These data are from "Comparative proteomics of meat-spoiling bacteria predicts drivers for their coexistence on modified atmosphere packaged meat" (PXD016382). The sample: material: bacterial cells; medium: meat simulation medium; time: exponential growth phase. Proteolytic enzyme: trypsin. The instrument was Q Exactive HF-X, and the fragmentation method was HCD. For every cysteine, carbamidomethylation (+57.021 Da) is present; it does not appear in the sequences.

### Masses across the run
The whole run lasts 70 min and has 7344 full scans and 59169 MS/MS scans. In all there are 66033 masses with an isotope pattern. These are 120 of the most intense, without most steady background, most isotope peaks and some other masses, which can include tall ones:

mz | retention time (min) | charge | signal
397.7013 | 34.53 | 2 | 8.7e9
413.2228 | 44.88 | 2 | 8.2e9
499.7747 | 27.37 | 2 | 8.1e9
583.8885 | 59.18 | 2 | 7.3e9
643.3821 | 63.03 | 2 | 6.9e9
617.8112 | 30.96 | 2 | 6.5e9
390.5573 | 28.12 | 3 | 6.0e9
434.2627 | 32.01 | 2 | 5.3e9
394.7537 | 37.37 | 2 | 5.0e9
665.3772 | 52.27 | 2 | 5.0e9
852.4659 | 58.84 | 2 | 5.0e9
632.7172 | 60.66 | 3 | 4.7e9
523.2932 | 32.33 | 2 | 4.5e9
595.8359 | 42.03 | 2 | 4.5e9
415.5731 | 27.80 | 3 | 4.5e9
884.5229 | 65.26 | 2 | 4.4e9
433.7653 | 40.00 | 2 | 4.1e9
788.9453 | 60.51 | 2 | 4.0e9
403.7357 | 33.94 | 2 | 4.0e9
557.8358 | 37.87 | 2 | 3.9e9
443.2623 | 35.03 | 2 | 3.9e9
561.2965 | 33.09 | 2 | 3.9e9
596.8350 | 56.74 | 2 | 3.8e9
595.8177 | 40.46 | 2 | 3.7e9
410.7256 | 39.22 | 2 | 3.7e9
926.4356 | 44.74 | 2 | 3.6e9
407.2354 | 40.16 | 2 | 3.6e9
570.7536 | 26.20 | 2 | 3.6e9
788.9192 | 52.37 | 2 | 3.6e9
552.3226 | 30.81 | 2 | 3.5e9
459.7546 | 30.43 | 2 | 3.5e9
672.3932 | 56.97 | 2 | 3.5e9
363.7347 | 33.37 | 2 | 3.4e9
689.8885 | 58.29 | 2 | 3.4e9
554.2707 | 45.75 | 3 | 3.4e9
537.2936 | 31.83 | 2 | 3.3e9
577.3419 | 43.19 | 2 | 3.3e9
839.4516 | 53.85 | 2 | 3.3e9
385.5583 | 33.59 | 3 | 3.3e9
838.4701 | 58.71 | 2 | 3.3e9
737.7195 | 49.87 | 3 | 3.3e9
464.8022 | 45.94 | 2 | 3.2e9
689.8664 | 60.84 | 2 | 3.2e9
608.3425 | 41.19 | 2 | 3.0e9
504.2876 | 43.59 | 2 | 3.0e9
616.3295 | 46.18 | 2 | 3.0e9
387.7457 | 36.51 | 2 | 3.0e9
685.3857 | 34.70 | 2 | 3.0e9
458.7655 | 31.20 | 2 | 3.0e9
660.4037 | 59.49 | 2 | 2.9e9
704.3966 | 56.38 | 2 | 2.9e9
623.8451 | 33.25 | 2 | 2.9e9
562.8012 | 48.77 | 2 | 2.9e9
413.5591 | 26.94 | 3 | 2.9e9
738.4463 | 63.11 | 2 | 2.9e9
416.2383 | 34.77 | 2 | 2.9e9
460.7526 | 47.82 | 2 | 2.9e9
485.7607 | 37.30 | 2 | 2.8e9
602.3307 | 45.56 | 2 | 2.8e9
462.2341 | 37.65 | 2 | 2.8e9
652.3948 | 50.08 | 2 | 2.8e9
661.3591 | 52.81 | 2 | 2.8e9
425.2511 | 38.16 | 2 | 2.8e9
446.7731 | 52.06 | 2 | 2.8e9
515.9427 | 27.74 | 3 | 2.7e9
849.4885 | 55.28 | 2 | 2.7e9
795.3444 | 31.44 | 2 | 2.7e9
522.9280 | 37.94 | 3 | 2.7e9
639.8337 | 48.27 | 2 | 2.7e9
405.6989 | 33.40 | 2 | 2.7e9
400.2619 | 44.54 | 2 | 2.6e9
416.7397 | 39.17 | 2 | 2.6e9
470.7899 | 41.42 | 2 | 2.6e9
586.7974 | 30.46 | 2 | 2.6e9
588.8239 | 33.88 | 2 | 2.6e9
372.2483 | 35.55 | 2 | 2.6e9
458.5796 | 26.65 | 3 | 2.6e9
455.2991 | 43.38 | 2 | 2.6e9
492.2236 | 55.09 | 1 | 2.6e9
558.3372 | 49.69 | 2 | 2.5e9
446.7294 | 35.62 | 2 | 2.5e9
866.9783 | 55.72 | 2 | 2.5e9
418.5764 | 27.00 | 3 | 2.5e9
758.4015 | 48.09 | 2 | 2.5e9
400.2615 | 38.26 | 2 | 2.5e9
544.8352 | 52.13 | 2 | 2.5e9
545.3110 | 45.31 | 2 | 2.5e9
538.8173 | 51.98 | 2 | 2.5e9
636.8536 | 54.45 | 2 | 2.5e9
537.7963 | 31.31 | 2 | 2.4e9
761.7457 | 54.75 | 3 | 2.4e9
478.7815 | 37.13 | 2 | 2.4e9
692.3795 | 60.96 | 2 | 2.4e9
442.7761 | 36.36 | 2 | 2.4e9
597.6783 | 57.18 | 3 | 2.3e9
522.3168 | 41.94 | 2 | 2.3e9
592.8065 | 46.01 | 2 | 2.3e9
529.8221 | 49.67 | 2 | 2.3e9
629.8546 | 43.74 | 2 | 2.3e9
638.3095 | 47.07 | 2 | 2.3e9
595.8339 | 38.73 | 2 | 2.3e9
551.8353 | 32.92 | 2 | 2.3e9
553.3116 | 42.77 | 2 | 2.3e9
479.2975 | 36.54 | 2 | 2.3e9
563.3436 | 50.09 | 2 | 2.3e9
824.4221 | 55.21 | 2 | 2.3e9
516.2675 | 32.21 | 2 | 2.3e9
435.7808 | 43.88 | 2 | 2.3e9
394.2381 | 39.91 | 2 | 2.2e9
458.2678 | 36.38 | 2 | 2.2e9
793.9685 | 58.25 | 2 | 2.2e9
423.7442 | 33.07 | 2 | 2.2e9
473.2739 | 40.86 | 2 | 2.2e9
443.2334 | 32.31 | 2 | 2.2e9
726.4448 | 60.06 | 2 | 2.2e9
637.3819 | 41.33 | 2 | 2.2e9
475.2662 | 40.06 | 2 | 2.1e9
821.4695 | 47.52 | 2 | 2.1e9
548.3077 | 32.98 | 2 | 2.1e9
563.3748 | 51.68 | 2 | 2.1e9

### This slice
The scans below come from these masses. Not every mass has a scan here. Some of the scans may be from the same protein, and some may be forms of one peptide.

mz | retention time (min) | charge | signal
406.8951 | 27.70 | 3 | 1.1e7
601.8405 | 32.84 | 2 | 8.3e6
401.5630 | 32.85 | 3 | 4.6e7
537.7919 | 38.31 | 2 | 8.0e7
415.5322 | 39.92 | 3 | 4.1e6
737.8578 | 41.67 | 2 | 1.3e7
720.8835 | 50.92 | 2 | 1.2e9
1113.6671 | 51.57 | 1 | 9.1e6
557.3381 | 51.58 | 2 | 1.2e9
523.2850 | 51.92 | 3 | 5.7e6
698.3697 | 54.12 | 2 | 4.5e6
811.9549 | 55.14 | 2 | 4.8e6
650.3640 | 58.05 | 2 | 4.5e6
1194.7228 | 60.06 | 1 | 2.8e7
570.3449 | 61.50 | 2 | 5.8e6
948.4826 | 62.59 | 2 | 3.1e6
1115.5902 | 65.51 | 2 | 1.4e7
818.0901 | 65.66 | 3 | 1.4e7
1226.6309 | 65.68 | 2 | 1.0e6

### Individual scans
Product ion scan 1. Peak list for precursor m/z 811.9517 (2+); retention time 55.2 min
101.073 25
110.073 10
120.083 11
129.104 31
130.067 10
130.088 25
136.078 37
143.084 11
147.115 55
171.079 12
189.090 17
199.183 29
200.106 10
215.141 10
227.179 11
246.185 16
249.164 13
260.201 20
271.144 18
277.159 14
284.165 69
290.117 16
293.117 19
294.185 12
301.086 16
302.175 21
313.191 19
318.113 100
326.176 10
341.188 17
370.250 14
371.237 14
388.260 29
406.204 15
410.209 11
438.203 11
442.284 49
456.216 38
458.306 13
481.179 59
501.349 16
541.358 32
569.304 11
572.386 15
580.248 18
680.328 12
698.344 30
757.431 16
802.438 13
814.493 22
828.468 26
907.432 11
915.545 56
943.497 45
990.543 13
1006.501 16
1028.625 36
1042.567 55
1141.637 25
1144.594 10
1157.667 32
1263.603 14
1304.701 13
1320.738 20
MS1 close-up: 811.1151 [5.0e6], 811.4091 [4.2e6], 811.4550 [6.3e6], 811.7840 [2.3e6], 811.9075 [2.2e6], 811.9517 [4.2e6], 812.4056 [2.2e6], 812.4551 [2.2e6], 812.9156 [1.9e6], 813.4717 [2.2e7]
Best match: STLYELTNQAIQLK selected as M+1 0.99
Source protein: Siphovirus Gp157 family protein (CNY62_02580, A0A291BW84)
What each peak is:
101.073: imm. Q
129.104: y1-H2O
130.088: y1-NH3
136.078: imm. Y
147.115: y1
171.079: b2-H2O
189.090: b2
260.201: y2
284.165: b3-H2O
302.175: b3
313.191: int QAI
370.250: y3-H2O
371.237: y3-NH3
388.260: y3
406.204: int LYE
501.349: y4
572.386: y5
814.493: y7
915.545: y8
1028.625: y9
1157.667: y10
1320.738: y11

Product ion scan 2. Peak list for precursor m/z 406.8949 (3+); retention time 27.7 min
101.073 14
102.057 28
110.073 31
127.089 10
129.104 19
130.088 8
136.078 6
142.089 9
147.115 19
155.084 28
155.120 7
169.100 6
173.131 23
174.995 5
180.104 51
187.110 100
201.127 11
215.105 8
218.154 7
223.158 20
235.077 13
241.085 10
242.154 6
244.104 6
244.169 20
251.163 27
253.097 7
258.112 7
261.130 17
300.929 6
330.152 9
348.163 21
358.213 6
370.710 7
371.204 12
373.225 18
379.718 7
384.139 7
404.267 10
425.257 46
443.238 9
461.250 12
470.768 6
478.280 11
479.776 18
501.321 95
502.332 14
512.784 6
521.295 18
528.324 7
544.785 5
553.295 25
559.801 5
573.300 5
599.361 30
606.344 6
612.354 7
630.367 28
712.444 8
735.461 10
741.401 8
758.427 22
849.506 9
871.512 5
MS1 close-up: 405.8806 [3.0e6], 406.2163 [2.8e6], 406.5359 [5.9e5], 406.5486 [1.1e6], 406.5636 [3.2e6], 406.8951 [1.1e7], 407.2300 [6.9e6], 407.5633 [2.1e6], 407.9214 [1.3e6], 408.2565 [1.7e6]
Best match: IM[Oxidation]SLQEPTRK 0.99
Source protein: Tryptophan--tRNA ligase (trpS, A0A1D2LWH5)
What each peak is:
101.073: imm. Q
102.057: imm. E
129.104: y1-H2O
130.088: y1-NH3
147.115: y1
251.163: y4 2+
261.130: b2
330.152: b3-H2O
348.163: b3
370.710: y6-H2O 2+
371.204: y6-NH3 2+
379.718: y6 2+
404.267: y3
443.238: b4-H2O
461.250: b4
470.768: y8-H2O 2+
479.776: y8 2+
501.321: y4
521.295: y9-CH4SO 2+
544.785: y9-NH3 2+
553.295: y9 2+
612.354: y5-H2O
630.367: y5
741.401: y6-NH3
758.427: y6
871.512: y7

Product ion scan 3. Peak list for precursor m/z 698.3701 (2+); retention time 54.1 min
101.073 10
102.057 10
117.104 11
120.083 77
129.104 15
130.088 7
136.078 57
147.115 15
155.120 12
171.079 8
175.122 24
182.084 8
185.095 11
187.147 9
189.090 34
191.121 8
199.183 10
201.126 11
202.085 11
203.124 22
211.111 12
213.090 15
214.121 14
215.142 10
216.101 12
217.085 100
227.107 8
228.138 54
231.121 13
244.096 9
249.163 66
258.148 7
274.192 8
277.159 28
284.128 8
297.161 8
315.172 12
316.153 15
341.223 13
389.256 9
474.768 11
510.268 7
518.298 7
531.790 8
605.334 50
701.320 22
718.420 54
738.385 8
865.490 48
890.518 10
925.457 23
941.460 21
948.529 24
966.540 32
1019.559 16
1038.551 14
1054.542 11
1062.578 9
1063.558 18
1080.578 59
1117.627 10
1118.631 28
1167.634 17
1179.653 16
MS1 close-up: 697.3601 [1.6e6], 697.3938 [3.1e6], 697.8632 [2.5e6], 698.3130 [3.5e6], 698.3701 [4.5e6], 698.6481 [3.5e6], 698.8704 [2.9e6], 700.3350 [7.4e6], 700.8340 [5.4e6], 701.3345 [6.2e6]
Best match: SEVNTFISETLR 0.99
Source protein: IDEAL domain-containing protein (CNY62_09900, A0A291BZS6)
What each peak is:
102.057: imm. E
120.083: imm. F
175.122: y1
187.147: int TL-CO
189.090: a2
201.126: int IS
214.121: int VN
215.142: int TL
216.101: int NT
217.085: b2
297.161: int VNT-H2O
315.172: int VNT
316.153: b3
389.256: y3
474.768: y8-H2O 2+
518.298: y4
531.790: y9-H2O 2+
605.334: y5
718.420: y6
865.490: y7
948.529: y8-H2O
966.540: y8
1062.578: y9-H2O
1063.558: y9-NH3
1080.578: y9
1179.653: y10

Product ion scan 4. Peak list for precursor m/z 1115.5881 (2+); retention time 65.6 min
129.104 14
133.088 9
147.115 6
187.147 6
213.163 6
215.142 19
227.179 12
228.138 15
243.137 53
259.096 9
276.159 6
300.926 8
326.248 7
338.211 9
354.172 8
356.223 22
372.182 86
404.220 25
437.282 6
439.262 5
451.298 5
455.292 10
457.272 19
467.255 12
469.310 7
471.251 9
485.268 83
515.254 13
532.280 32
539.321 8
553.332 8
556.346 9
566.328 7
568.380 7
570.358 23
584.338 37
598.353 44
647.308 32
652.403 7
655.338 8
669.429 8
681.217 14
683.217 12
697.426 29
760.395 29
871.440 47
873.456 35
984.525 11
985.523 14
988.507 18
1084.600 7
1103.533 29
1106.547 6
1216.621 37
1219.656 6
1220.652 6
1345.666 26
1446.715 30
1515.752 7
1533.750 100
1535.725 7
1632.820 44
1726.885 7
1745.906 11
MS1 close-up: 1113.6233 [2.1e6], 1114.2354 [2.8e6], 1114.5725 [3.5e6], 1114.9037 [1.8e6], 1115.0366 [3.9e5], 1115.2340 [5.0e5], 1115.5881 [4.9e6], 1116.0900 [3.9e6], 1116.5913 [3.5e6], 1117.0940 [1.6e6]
Best match: LEELLVSTELDDILDQGAEK 0.99
Source protein: Tryptophan--tRNA ligase (trpS, A0A1D2LWH5)
What each peak is:
129.104: y1-H2O
147.115: y1
213.163: int LV
215.142: a2
227.179: int LL
243.137: b2
259.096: int EE
276.159: y2
326.248: int LLV
338.211: int ELL-H2O
354.172: b3-H2O
356.223: int ELL
372.182: b3
404.220: y4
455.292: int ELLV
457.272: a4
467.255: b4-H2O
485.268: b4
515.254: y5-NH3
532.280: y5
570.358: a5
598.353: b5
647.308: y6
669.429: a6
697.426: b6
760.395: y7
873.456: y16 2+
985.523: y18-H2O 2+
988.507: y9
1103.533: y10
1216.621: y11
1345.666: y12
1446.715: y13
1515.752: y14-H2O
1533.750: y14
1632.820: y15
1745.906: y16

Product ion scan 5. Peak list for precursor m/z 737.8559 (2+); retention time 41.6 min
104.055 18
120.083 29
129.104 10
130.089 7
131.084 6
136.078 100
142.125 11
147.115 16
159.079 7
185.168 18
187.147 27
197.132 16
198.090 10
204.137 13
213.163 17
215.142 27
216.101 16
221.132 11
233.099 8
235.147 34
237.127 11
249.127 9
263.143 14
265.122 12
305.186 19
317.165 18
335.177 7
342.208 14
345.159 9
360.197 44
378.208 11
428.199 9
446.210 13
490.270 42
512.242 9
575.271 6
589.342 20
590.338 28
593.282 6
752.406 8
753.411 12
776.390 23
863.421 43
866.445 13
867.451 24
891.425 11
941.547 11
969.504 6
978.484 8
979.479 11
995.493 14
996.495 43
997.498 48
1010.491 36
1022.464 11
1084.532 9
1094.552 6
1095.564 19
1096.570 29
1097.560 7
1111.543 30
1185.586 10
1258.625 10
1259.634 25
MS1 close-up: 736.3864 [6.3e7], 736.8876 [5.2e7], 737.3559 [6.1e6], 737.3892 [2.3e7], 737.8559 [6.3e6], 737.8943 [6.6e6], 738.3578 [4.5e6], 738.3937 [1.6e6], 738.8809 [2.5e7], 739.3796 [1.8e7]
Best match: GGTFTFSGESEQVK selected as M+1 0.90
What each peak is:
120.083: imm. F
129.104: y1-H2O
130.089: y1-NH3
147.115: y1
198.090: b3-H2O
216.101: b3
345.159: b4-H2O
446.210: b5-H2O
593.282: b6-H2O
776.390: y7
863.421: y8
1010.491: y9
1111.543: y10
Likely also present: LTYVENYVGQTGK, 2+, precursor 736.39. Ions: y2 204.137, b2 215.142, y3 305.186, b3 378.208, y5 490.270, y6 589.342, y7 752.406, y8 866.445, y9 995.493

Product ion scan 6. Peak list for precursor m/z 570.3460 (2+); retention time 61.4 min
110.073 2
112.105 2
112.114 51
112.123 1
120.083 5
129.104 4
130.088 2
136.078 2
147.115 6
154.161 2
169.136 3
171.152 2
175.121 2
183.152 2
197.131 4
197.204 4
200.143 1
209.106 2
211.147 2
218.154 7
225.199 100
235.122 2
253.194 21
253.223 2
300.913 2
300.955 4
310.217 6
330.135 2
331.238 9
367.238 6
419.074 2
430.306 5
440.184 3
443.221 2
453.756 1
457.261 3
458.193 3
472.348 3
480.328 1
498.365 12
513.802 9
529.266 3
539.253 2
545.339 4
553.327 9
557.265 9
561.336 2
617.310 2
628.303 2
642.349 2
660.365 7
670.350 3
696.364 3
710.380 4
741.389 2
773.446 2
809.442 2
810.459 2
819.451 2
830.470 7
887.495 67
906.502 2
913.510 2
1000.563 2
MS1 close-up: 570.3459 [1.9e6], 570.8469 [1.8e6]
Best match: [Delta:H(2)C(2)]-LLGGIDDVIAK 0.85 / something unlisted 0.15
Source protein: ATP synthase subunit beta (atpD, A0A2X0QPK8)
What each peak is:
112.114: a1
129.104: y1-H2O
130.088: y1-NH3
147.115: y1
200.143: y2-H2O
218.154: y2
225.199: a2
253.194: b2
310.217: b3
330.135: int DDV
331.238: y3
367.238: b4
430.306: y4
443.221: int IDDV
480.328: b5
545.339: y5
561.336: precursor-H2O 2+
642.349: y6-H2O
660.365: y6
710.380: b7
773.446: y7
809.442: b8
830.470: y8
887.495: y9

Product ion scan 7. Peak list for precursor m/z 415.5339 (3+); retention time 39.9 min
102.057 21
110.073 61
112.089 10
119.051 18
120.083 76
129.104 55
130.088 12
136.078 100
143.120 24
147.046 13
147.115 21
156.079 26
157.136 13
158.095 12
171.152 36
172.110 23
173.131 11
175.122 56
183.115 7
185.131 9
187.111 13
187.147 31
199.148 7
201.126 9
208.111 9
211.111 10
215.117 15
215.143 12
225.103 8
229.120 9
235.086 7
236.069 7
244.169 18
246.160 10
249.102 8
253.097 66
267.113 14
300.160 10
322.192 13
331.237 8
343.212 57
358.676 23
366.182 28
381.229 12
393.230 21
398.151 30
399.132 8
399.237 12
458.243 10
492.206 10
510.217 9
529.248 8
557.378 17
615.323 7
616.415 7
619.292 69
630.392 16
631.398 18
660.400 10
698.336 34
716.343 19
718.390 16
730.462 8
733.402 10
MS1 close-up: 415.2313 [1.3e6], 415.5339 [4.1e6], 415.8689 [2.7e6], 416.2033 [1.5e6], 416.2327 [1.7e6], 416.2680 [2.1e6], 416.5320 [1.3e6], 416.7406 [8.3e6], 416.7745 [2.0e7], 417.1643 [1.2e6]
Best match: YDHLPED[Dehydrated]AFR 0.60 / YDHLPE[Dehydrated]DAFR 0.30
Source protein: ATP synthase subunit beta (atpD, A0A2X0QPK8)
What each peak is, taking the likeliest candidate:
102.057: imm. E
110.073: imm. H
112.089: imm. R-NH3
120.083: imm. F
136.078: imm. Y
158.095: y1-NH3
175.122: y1
322.192: y2
358.676: y6 2+
366.182: int DHL
393.230: y3
398.151: b3-H2O
529.248: b4
619.292: y5
698.336: y6-H2O
716.343: y6

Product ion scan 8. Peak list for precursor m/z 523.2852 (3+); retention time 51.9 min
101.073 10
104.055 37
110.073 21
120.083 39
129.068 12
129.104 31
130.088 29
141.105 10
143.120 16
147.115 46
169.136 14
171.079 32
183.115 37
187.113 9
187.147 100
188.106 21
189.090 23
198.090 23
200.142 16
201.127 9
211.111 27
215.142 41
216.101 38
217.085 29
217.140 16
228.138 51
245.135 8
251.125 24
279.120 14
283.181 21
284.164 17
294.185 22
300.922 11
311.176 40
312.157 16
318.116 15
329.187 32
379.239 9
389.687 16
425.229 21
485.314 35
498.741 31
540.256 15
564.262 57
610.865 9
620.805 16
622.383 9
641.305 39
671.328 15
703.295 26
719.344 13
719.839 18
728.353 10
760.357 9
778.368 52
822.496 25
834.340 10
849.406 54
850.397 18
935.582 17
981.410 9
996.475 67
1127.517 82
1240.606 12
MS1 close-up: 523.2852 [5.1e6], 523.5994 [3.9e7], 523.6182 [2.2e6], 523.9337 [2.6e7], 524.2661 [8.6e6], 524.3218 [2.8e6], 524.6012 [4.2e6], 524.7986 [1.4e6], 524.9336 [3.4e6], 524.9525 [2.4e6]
Best match: TDMADVLSLHPQIK 0.90
Source protein: Phosphotransferase (BTBSAS_100028, A0A1D2KV45)
What each peak is:
101.073: imm. Q
104.055: imm. M
110.073: imm. H
129.104: y1-H2O
130.088: y1-NH3
147.115: y1
189.090: a2
217.085: b2
485.314: y4
610.865: y11 2+
622.383: y5
822.496: y7
935.582: y8
Likely also present: INTIMFAHTDMFK, 3+, precursor 523.60. Ions: b2 228.138, y2 294.185, b3 329.187, y3 425.229, y4 540.256, y5 641.305, y6 778.368, y7 849.406, y8 996.475, y9 1127.517, y10 1240.606

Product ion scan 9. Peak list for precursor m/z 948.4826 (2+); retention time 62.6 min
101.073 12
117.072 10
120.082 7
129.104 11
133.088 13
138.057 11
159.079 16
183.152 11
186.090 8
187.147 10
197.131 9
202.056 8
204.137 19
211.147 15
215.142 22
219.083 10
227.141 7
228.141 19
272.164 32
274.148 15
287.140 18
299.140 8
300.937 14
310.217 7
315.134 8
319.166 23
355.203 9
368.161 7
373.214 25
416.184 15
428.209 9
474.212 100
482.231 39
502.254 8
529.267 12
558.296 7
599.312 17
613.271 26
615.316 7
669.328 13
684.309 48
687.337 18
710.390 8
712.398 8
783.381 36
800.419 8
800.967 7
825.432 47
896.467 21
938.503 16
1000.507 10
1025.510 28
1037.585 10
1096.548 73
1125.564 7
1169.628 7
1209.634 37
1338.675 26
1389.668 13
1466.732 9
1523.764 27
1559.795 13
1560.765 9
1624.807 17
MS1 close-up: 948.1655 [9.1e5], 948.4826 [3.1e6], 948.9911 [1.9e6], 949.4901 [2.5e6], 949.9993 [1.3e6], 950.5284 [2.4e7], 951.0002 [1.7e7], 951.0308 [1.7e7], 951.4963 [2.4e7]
Best match: SAITGQEIAEIVAMYDGK 0.99
Source protein: Tryptophan--tRNA ligase (trpS, A0A1D2LWH5)
What each peak is:
101.073: imm. Q
129.104: y1-H2O
159.079: b2
186.090: int GQ
187.147: int IT-CO
197.131: int IT-H2O
204.137: y2
215.142: int IT
272.164: b3
287.140: int TGQ
315.134: int GQE
319.166: y3
355.203: b4-H2O
373.214: b4
416.184: int TGQE
482.231: y4
558.296: b6
613.271: y5
669.328: b7-H2O
684.309: y6
687.337: b7
783.381: y7
800.419: b8
896.467: y8
1000.507: b10
1025.510: y9
1096.548: y10
1209.634: y11
1338.675: y12
1466.732: y13
1523.764: y14
1559.795: b15-H2O
1560.765: b15-NH3
1624.807: y15

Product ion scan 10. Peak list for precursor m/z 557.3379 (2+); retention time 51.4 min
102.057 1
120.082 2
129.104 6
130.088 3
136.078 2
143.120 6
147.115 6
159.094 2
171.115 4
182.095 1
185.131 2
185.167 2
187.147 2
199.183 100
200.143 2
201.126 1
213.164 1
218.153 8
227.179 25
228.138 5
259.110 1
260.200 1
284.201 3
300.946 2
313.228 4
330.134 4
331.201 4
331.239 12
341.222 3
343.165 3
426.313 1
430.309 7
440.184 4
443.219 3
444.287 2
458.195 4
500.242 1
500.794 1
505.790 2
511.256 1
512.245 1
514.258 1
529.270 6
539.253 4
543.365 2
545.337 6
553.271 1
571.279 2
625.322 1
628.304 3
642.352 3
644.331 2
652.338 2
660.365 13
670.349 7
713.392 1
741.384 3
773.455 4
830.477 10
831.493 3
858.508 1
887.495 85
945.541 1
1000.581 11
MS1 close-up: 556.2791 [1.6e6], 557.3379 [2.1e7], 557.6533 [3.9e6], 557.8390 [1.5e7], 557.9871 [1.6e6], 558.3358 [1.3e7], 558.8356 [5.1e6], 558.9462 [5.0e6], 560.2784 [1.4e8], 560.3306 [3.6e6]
Relative to scan 6, the neutral mass is about 26.02 Da lighter. The peaks in common include scan 6's y2, y3, y4, y5, y6, y7, y8 and y9. Moved by the same mass: that scan's b2 to 227.179, b3 to 284.201, b4 to 341.222.
Best match: LLGGIDDVIAK 0.99
Source protein: ATP synthase subunit beta (atpD, A0A2X0QPK8)
What each peak is:
129.104: y1-H2O
130.088: y1-NH3
143.120: int LG-CO
147.115: y1
171.115: int LG
185.131: int IA
185.167: int VI-CO
199.183: a2
200.143: y2-H2O
201.126: y2-NH3
213.164: int VI
218.153: y2
227.179: b2
228.138: int LGG
284.201: b3
313.228: y3-H2O
330.134: int DDV
331.239: y3
341.222: b4
343.165: int GGID
430.309: y4
443.219: int IDDV
500.794: y10 2+
545.337: y5
642.352: y6-H2O
660.365: y6
773.455: y7
830.477: y8
887.495: y9
1000.581: y10

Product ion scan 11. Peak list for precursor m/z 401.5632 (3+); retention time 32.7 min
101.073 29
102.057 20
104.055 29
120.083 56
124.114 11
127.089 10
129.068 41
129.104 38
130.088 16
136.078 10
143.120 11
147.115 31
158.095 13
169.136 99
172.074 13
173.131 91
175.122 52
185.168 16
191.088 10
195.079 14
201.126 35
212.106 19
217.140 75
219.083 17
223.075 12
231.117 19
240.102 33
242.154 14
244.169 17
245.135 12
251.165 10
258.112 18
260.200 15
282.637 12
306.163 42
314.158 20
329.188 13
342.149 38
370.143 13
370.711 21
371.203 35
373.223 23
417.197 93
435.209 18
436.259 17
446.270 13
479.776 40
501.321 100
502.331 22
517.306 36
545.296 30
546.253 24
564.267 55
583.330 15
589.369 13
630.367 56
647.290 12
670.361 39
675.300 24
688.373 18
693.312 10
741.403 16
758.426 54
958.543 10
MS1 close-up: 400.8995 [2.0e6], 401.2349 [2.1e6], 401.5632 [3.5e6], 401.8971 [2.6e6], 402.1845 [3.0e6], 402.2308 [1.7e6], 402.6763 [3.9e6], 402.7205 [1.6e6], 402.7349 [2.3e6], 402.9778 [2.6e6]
Relative to scan 2, the neutral mass is about 16.00 Da lighter. The peaks in common include that scan's y1, y4, y4 2+, y5, y6 and y8 2+. Moved by the same mass, divided by the ion's charge: that scan's b2 to 245.135, y9 2+ to 545.296.
Best match: IMSLQEPTRK 0.99
Source protein: Tryptophan--tRNA ligase (trpS, A0A1D2LWH5)
What each peak is:
101.073: imm. Q
102.057: imm. E
104.055: imm. M
129.104: y1-H2O
130.088: y1-NH3
147.115: y1
217.140: a2
245.135: b2
251.165: y4 2+
314.158: b3-H2O
329.188: int SLQ
370.711: y6-H2O 2+
371.203: y6-NH3 2+
436.259: y7 2+
479.776: y8 2+
501.321: y4
545.296: y9 2+
630.367: y5
741.403: y6-NH3
758.426: y6
958.543: y8

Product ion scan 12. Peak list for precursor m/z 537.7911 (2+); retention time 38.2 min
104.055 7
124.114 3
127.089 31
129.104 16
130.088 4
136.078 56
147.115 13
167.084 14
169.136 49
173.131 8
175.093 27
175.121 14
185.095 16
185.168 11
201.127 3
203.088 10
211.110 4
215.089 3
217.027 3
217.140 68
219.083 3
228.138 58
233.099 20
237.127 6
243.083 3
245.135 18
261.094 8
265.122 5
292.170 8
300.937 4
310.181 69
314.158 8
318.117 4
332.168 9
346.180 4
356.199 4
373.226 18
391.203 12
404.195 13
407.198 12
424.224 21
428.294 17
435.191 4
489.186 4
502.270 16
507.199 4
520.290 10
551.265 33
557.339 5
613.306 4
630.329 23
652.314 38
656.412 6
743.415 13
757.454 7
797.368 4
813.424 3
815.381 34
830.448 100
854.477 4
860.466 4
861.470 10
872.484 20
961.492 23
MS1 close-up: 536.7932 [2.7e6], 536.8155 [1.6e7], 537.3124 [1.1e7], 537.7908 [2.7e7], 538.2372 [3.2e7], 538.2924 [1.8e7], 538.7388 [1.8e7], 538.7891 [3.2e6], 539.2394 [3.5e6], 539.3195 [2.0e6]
Against scan 11, this peptide measures about 128.10 Da lighter. Recurring here: that scan's b2. Shifted by that mass: that scan's y4 to 373.226 (y3 here), y5 to 502.270 (y4 here), y6 to 630.329 (y5 here), y8 to 830.448 (y7 here).
Best match: IMSLQEPTR 0.99
Source protein: Tryptophan--tRNA ligase (trpS, A0A1D2LWH5)
What each peak is:
104.055: imm. M
175.121: y1
217.140: a2
245.135: b2
314.158: b3-H2O
332.168: b3
356.199: y3-NH3
373.226: y3
502.270: y4
613.306: y5-NH3
630.329: y5
743.415: y6
813.424: y7-NH3
830.448: y7
961.492: y8
Likely also present: AMDTVEPLAK, 2+, precursor 537.79. Ions: y1 147.115, b2 203.088, b3 318.117, y4 428.294, y5 557.339, y6 656.412, y7 757.454, y8 872.484

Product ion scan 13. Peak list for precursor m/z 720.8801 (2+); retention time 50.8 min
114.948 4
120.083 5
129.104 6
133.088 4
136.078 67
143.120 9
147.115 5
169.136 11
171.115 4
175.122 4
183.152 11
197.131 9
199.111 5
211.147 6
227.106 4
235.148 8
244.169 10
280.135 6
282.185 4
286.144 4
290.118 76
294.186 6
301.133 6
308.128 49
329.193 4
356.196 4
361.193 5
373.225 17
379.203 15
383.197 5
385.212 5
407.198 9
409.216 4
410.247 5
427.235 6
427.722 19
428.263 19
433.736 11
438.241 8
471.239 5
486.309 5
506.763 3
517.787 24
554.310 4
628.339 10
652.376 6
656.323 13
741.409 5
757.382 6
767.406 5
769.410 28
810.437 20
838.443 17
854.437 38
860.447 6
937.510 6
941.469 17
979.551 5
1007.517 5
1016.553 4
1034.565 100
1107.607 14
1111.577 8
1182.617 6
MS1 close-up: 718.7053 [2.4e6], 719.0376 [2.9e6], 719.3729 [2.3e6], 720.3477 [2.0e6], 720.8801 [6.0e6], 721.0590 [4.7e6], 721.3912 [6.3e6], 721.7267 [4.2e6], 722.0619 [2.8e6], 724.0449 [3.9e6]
Best match: GSYVPVADTISGFK 0.99
Source protein: ATP synthase subunit beta (atpD, A0A2X0QPK8)
What each peak is:
120.083: imm. F
129.104: y1-H2O
136.078: imm. Y
143.120: int VA-CO
147.115: y1
169.136: int VP-CO
171.115: int VA
197.131: int VP
280.135: a3
286.144: int VAD
290.118: b3-H2O
294.186: y2
308.128: b3
379.203: a4
383.197: int PVAD
407.198: b4
438.241: y4
517.787: y10 2+
652.376: y6
767.406: y7
838.443: y8
937.510: y9
1016.553: y10-H2O
1034.565: y10
Likely also present: YHLNQLPIAGLSPEAEPSPK, 3+, precursor 721.05. Ions: y2 244.169, b2 301.133, y6 628.339, b5 656.323, y7 757.382, b6 769.410, y8 854.437, y9 941.469, b8 979.551, b10 1107.607, y11 1111.577, y12 1182.617

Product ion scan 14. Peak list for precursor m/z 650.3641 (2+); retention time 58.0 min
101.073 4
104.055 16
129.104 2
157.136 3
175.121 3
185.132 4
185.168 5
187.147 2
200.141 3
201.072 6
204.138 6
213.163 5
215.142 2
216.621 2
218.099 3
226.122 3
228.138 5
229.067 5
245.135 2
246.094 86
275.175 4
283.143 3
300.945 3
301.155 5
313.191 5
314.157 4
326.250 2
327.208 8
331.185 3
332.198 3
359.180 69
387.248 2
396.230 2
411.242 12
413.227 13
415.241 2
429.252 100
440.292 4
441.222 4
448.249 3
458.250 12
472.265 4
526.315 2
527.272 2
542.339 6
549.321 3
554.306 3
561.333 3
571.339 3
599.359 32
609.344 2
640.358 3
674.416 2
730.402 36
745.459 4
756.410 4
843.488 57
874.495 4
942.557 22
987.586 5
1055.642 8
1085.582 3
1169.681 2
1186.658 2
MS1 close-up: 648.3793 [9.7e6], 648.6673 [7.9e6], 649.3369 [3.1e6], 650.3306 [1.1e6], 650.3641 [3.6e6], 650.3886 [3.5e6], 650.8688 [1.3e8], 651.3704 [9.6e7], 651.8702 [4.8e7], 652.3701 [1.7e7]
Best match: ITTDLFTFSVR 0.85 / something unlisted 0.15
Source protein: Siphovirus Gp157 family protein (CNY62_02580, A0A291BW84)
What each peak is:
175.121: y1
187.147: a2
215.142: b2
609.344: y5
756.410: y6
1085.582: y9
Likely also present: IAQLEAILSDVK, 2+, precursor 650.39. Ions: b2 185.132, b3 313.191, y4 448.249, y5 561.333, y6 674.416, y7 745.459, y8 874.495, y9 987.586

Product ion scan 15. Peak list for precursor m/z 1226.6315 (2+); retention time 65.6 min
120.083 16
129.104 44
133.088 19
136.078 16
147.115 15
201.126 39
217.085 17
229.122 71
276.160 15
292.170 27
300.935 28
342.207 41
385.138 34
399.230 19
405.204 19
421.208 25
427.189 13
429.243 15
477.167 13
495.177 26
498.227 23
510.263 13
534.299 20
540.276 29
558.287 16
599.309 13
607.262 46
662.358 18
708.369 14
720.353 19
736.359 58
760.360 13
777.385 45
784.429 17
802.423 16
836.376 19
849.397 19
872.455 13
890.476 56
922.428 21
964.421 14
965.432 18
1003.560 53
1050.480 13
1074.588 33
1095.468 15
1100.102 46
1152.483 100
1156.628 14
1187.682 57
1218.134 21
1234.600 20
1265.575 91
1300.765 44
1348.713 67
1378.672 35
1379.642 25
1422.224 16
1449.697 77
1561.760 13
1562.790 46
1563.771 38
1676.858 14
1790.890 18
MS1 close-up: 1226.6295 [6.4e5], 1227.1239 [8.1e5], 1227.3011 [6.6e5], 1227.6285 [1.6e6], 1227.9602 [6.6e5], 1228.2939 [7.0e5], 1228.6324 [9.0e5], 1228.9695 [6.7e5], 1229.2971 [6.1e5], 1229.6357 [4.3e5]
Best match: YKELQDIIAILGMDEISDEEK 0.99
Source protein: ATP synthase subunit beta (atpD, A0A2X0QPK8)
What each peak is:
129.104: y1-H2O
136.078: imm. Y
147.115: y1
201.126: int IS
229.122: int DI
276.160: y2
292.170: b2
342.207: int DII
405.204: y3
421.208: b3
534.299: b4
607.262: y5
662.358: b5
720.353: y6
760.360: b6-NH3
777.385: b6
802.423: b14 2+
849.397: y7
872.455: b7-H2O
890.476: b7
964.421: y8
1003.560: b8
1074.588: b9
1095.468: y9
1152.483: y10
1187.682: b10
1218.134: precursor-NH3 2+
1265.575: y11
1300.765: b11
1378.672: y12
1449.697: y13
1562.790: y14
1790.890: y16

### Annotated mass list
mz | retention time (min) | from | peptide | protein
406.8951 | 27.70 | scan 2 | IM[Oxidation]SLQEPTRK | trpS
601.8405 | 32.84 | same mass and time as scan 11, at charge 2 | IMSLQEPTRK | trpS
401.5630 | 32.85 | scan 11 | IMSLQEPTRK | trpS
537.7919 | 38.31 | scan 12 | IMSLQEPTR | trpS
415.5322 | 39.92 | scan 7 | YDHLPED[Dehydrated]AFR (site uncertain) | atpD
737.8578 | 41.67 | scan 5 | GGTFTFSGESEQVK selected as M+1 | -
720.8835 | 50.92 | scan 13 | GSYVPVADTISGFK | atpD
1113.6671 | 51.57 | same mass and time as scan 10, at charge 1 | LLGGIDDVIAK | atpD
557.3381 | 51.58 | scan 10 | LLGGIDDVIAK | atpD
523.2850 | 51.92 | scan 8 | TDMADVLSLHPQIK | Phosphotransferase (A0A1D2KV45)
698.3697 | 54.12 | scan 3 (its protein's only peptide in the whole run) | SEVNTFISETLR | IDEAL domain-containing protein (A0A291BZS6) (rests on one peptide)
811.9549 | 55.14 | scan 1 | STLYELTNQAIQLK selected as M+1 | Siphovirus Gp157 family protein (A0A291BW84)
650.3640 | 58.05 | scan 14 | ITTDLFTFSVR | Siphovirus Gp157 family protein (A0A291BW84)
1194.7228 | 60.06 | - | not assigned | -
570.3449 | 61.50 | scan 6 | [Delta:H(2)C(2)]-LLGGIDDVIAK | atpD
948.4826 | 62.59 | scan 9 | SAITGQEIAEIVAMYDGK | trpS
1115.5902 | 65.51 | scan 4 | LEELLVSTELDDILDQGAEK | trpS
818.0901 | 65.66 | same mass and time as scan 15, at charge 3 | YKELQDIIAILGMDEISDEEK | atpD
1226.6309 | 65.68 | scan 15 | YKELQDIIAILGMDEISDEEK | atpD

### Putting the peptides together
- Scans 1 and 14: 2 peptides of Siphovirus Gp157 family protein (CNY62_02580, A0A291BW84). These scans cover residues 2-15 and 95-105 of its 159 residues.
- Scans 2, 4, 9, 11 and 12: 4 peptides of Tryptophan--tRNA ligase (trpS, A0A1D2LWH5). These scans cover residues 184-193, 247-264 and 288-307 of its 328 residues.
- Scans 6, 7, 10, 13 and 15: 4 peptides of ATP synthase subunit beta (atpD, A0A2X0QPK8). These scans cover residues 380-400, 428-441 and 448-468 of its 476 residues.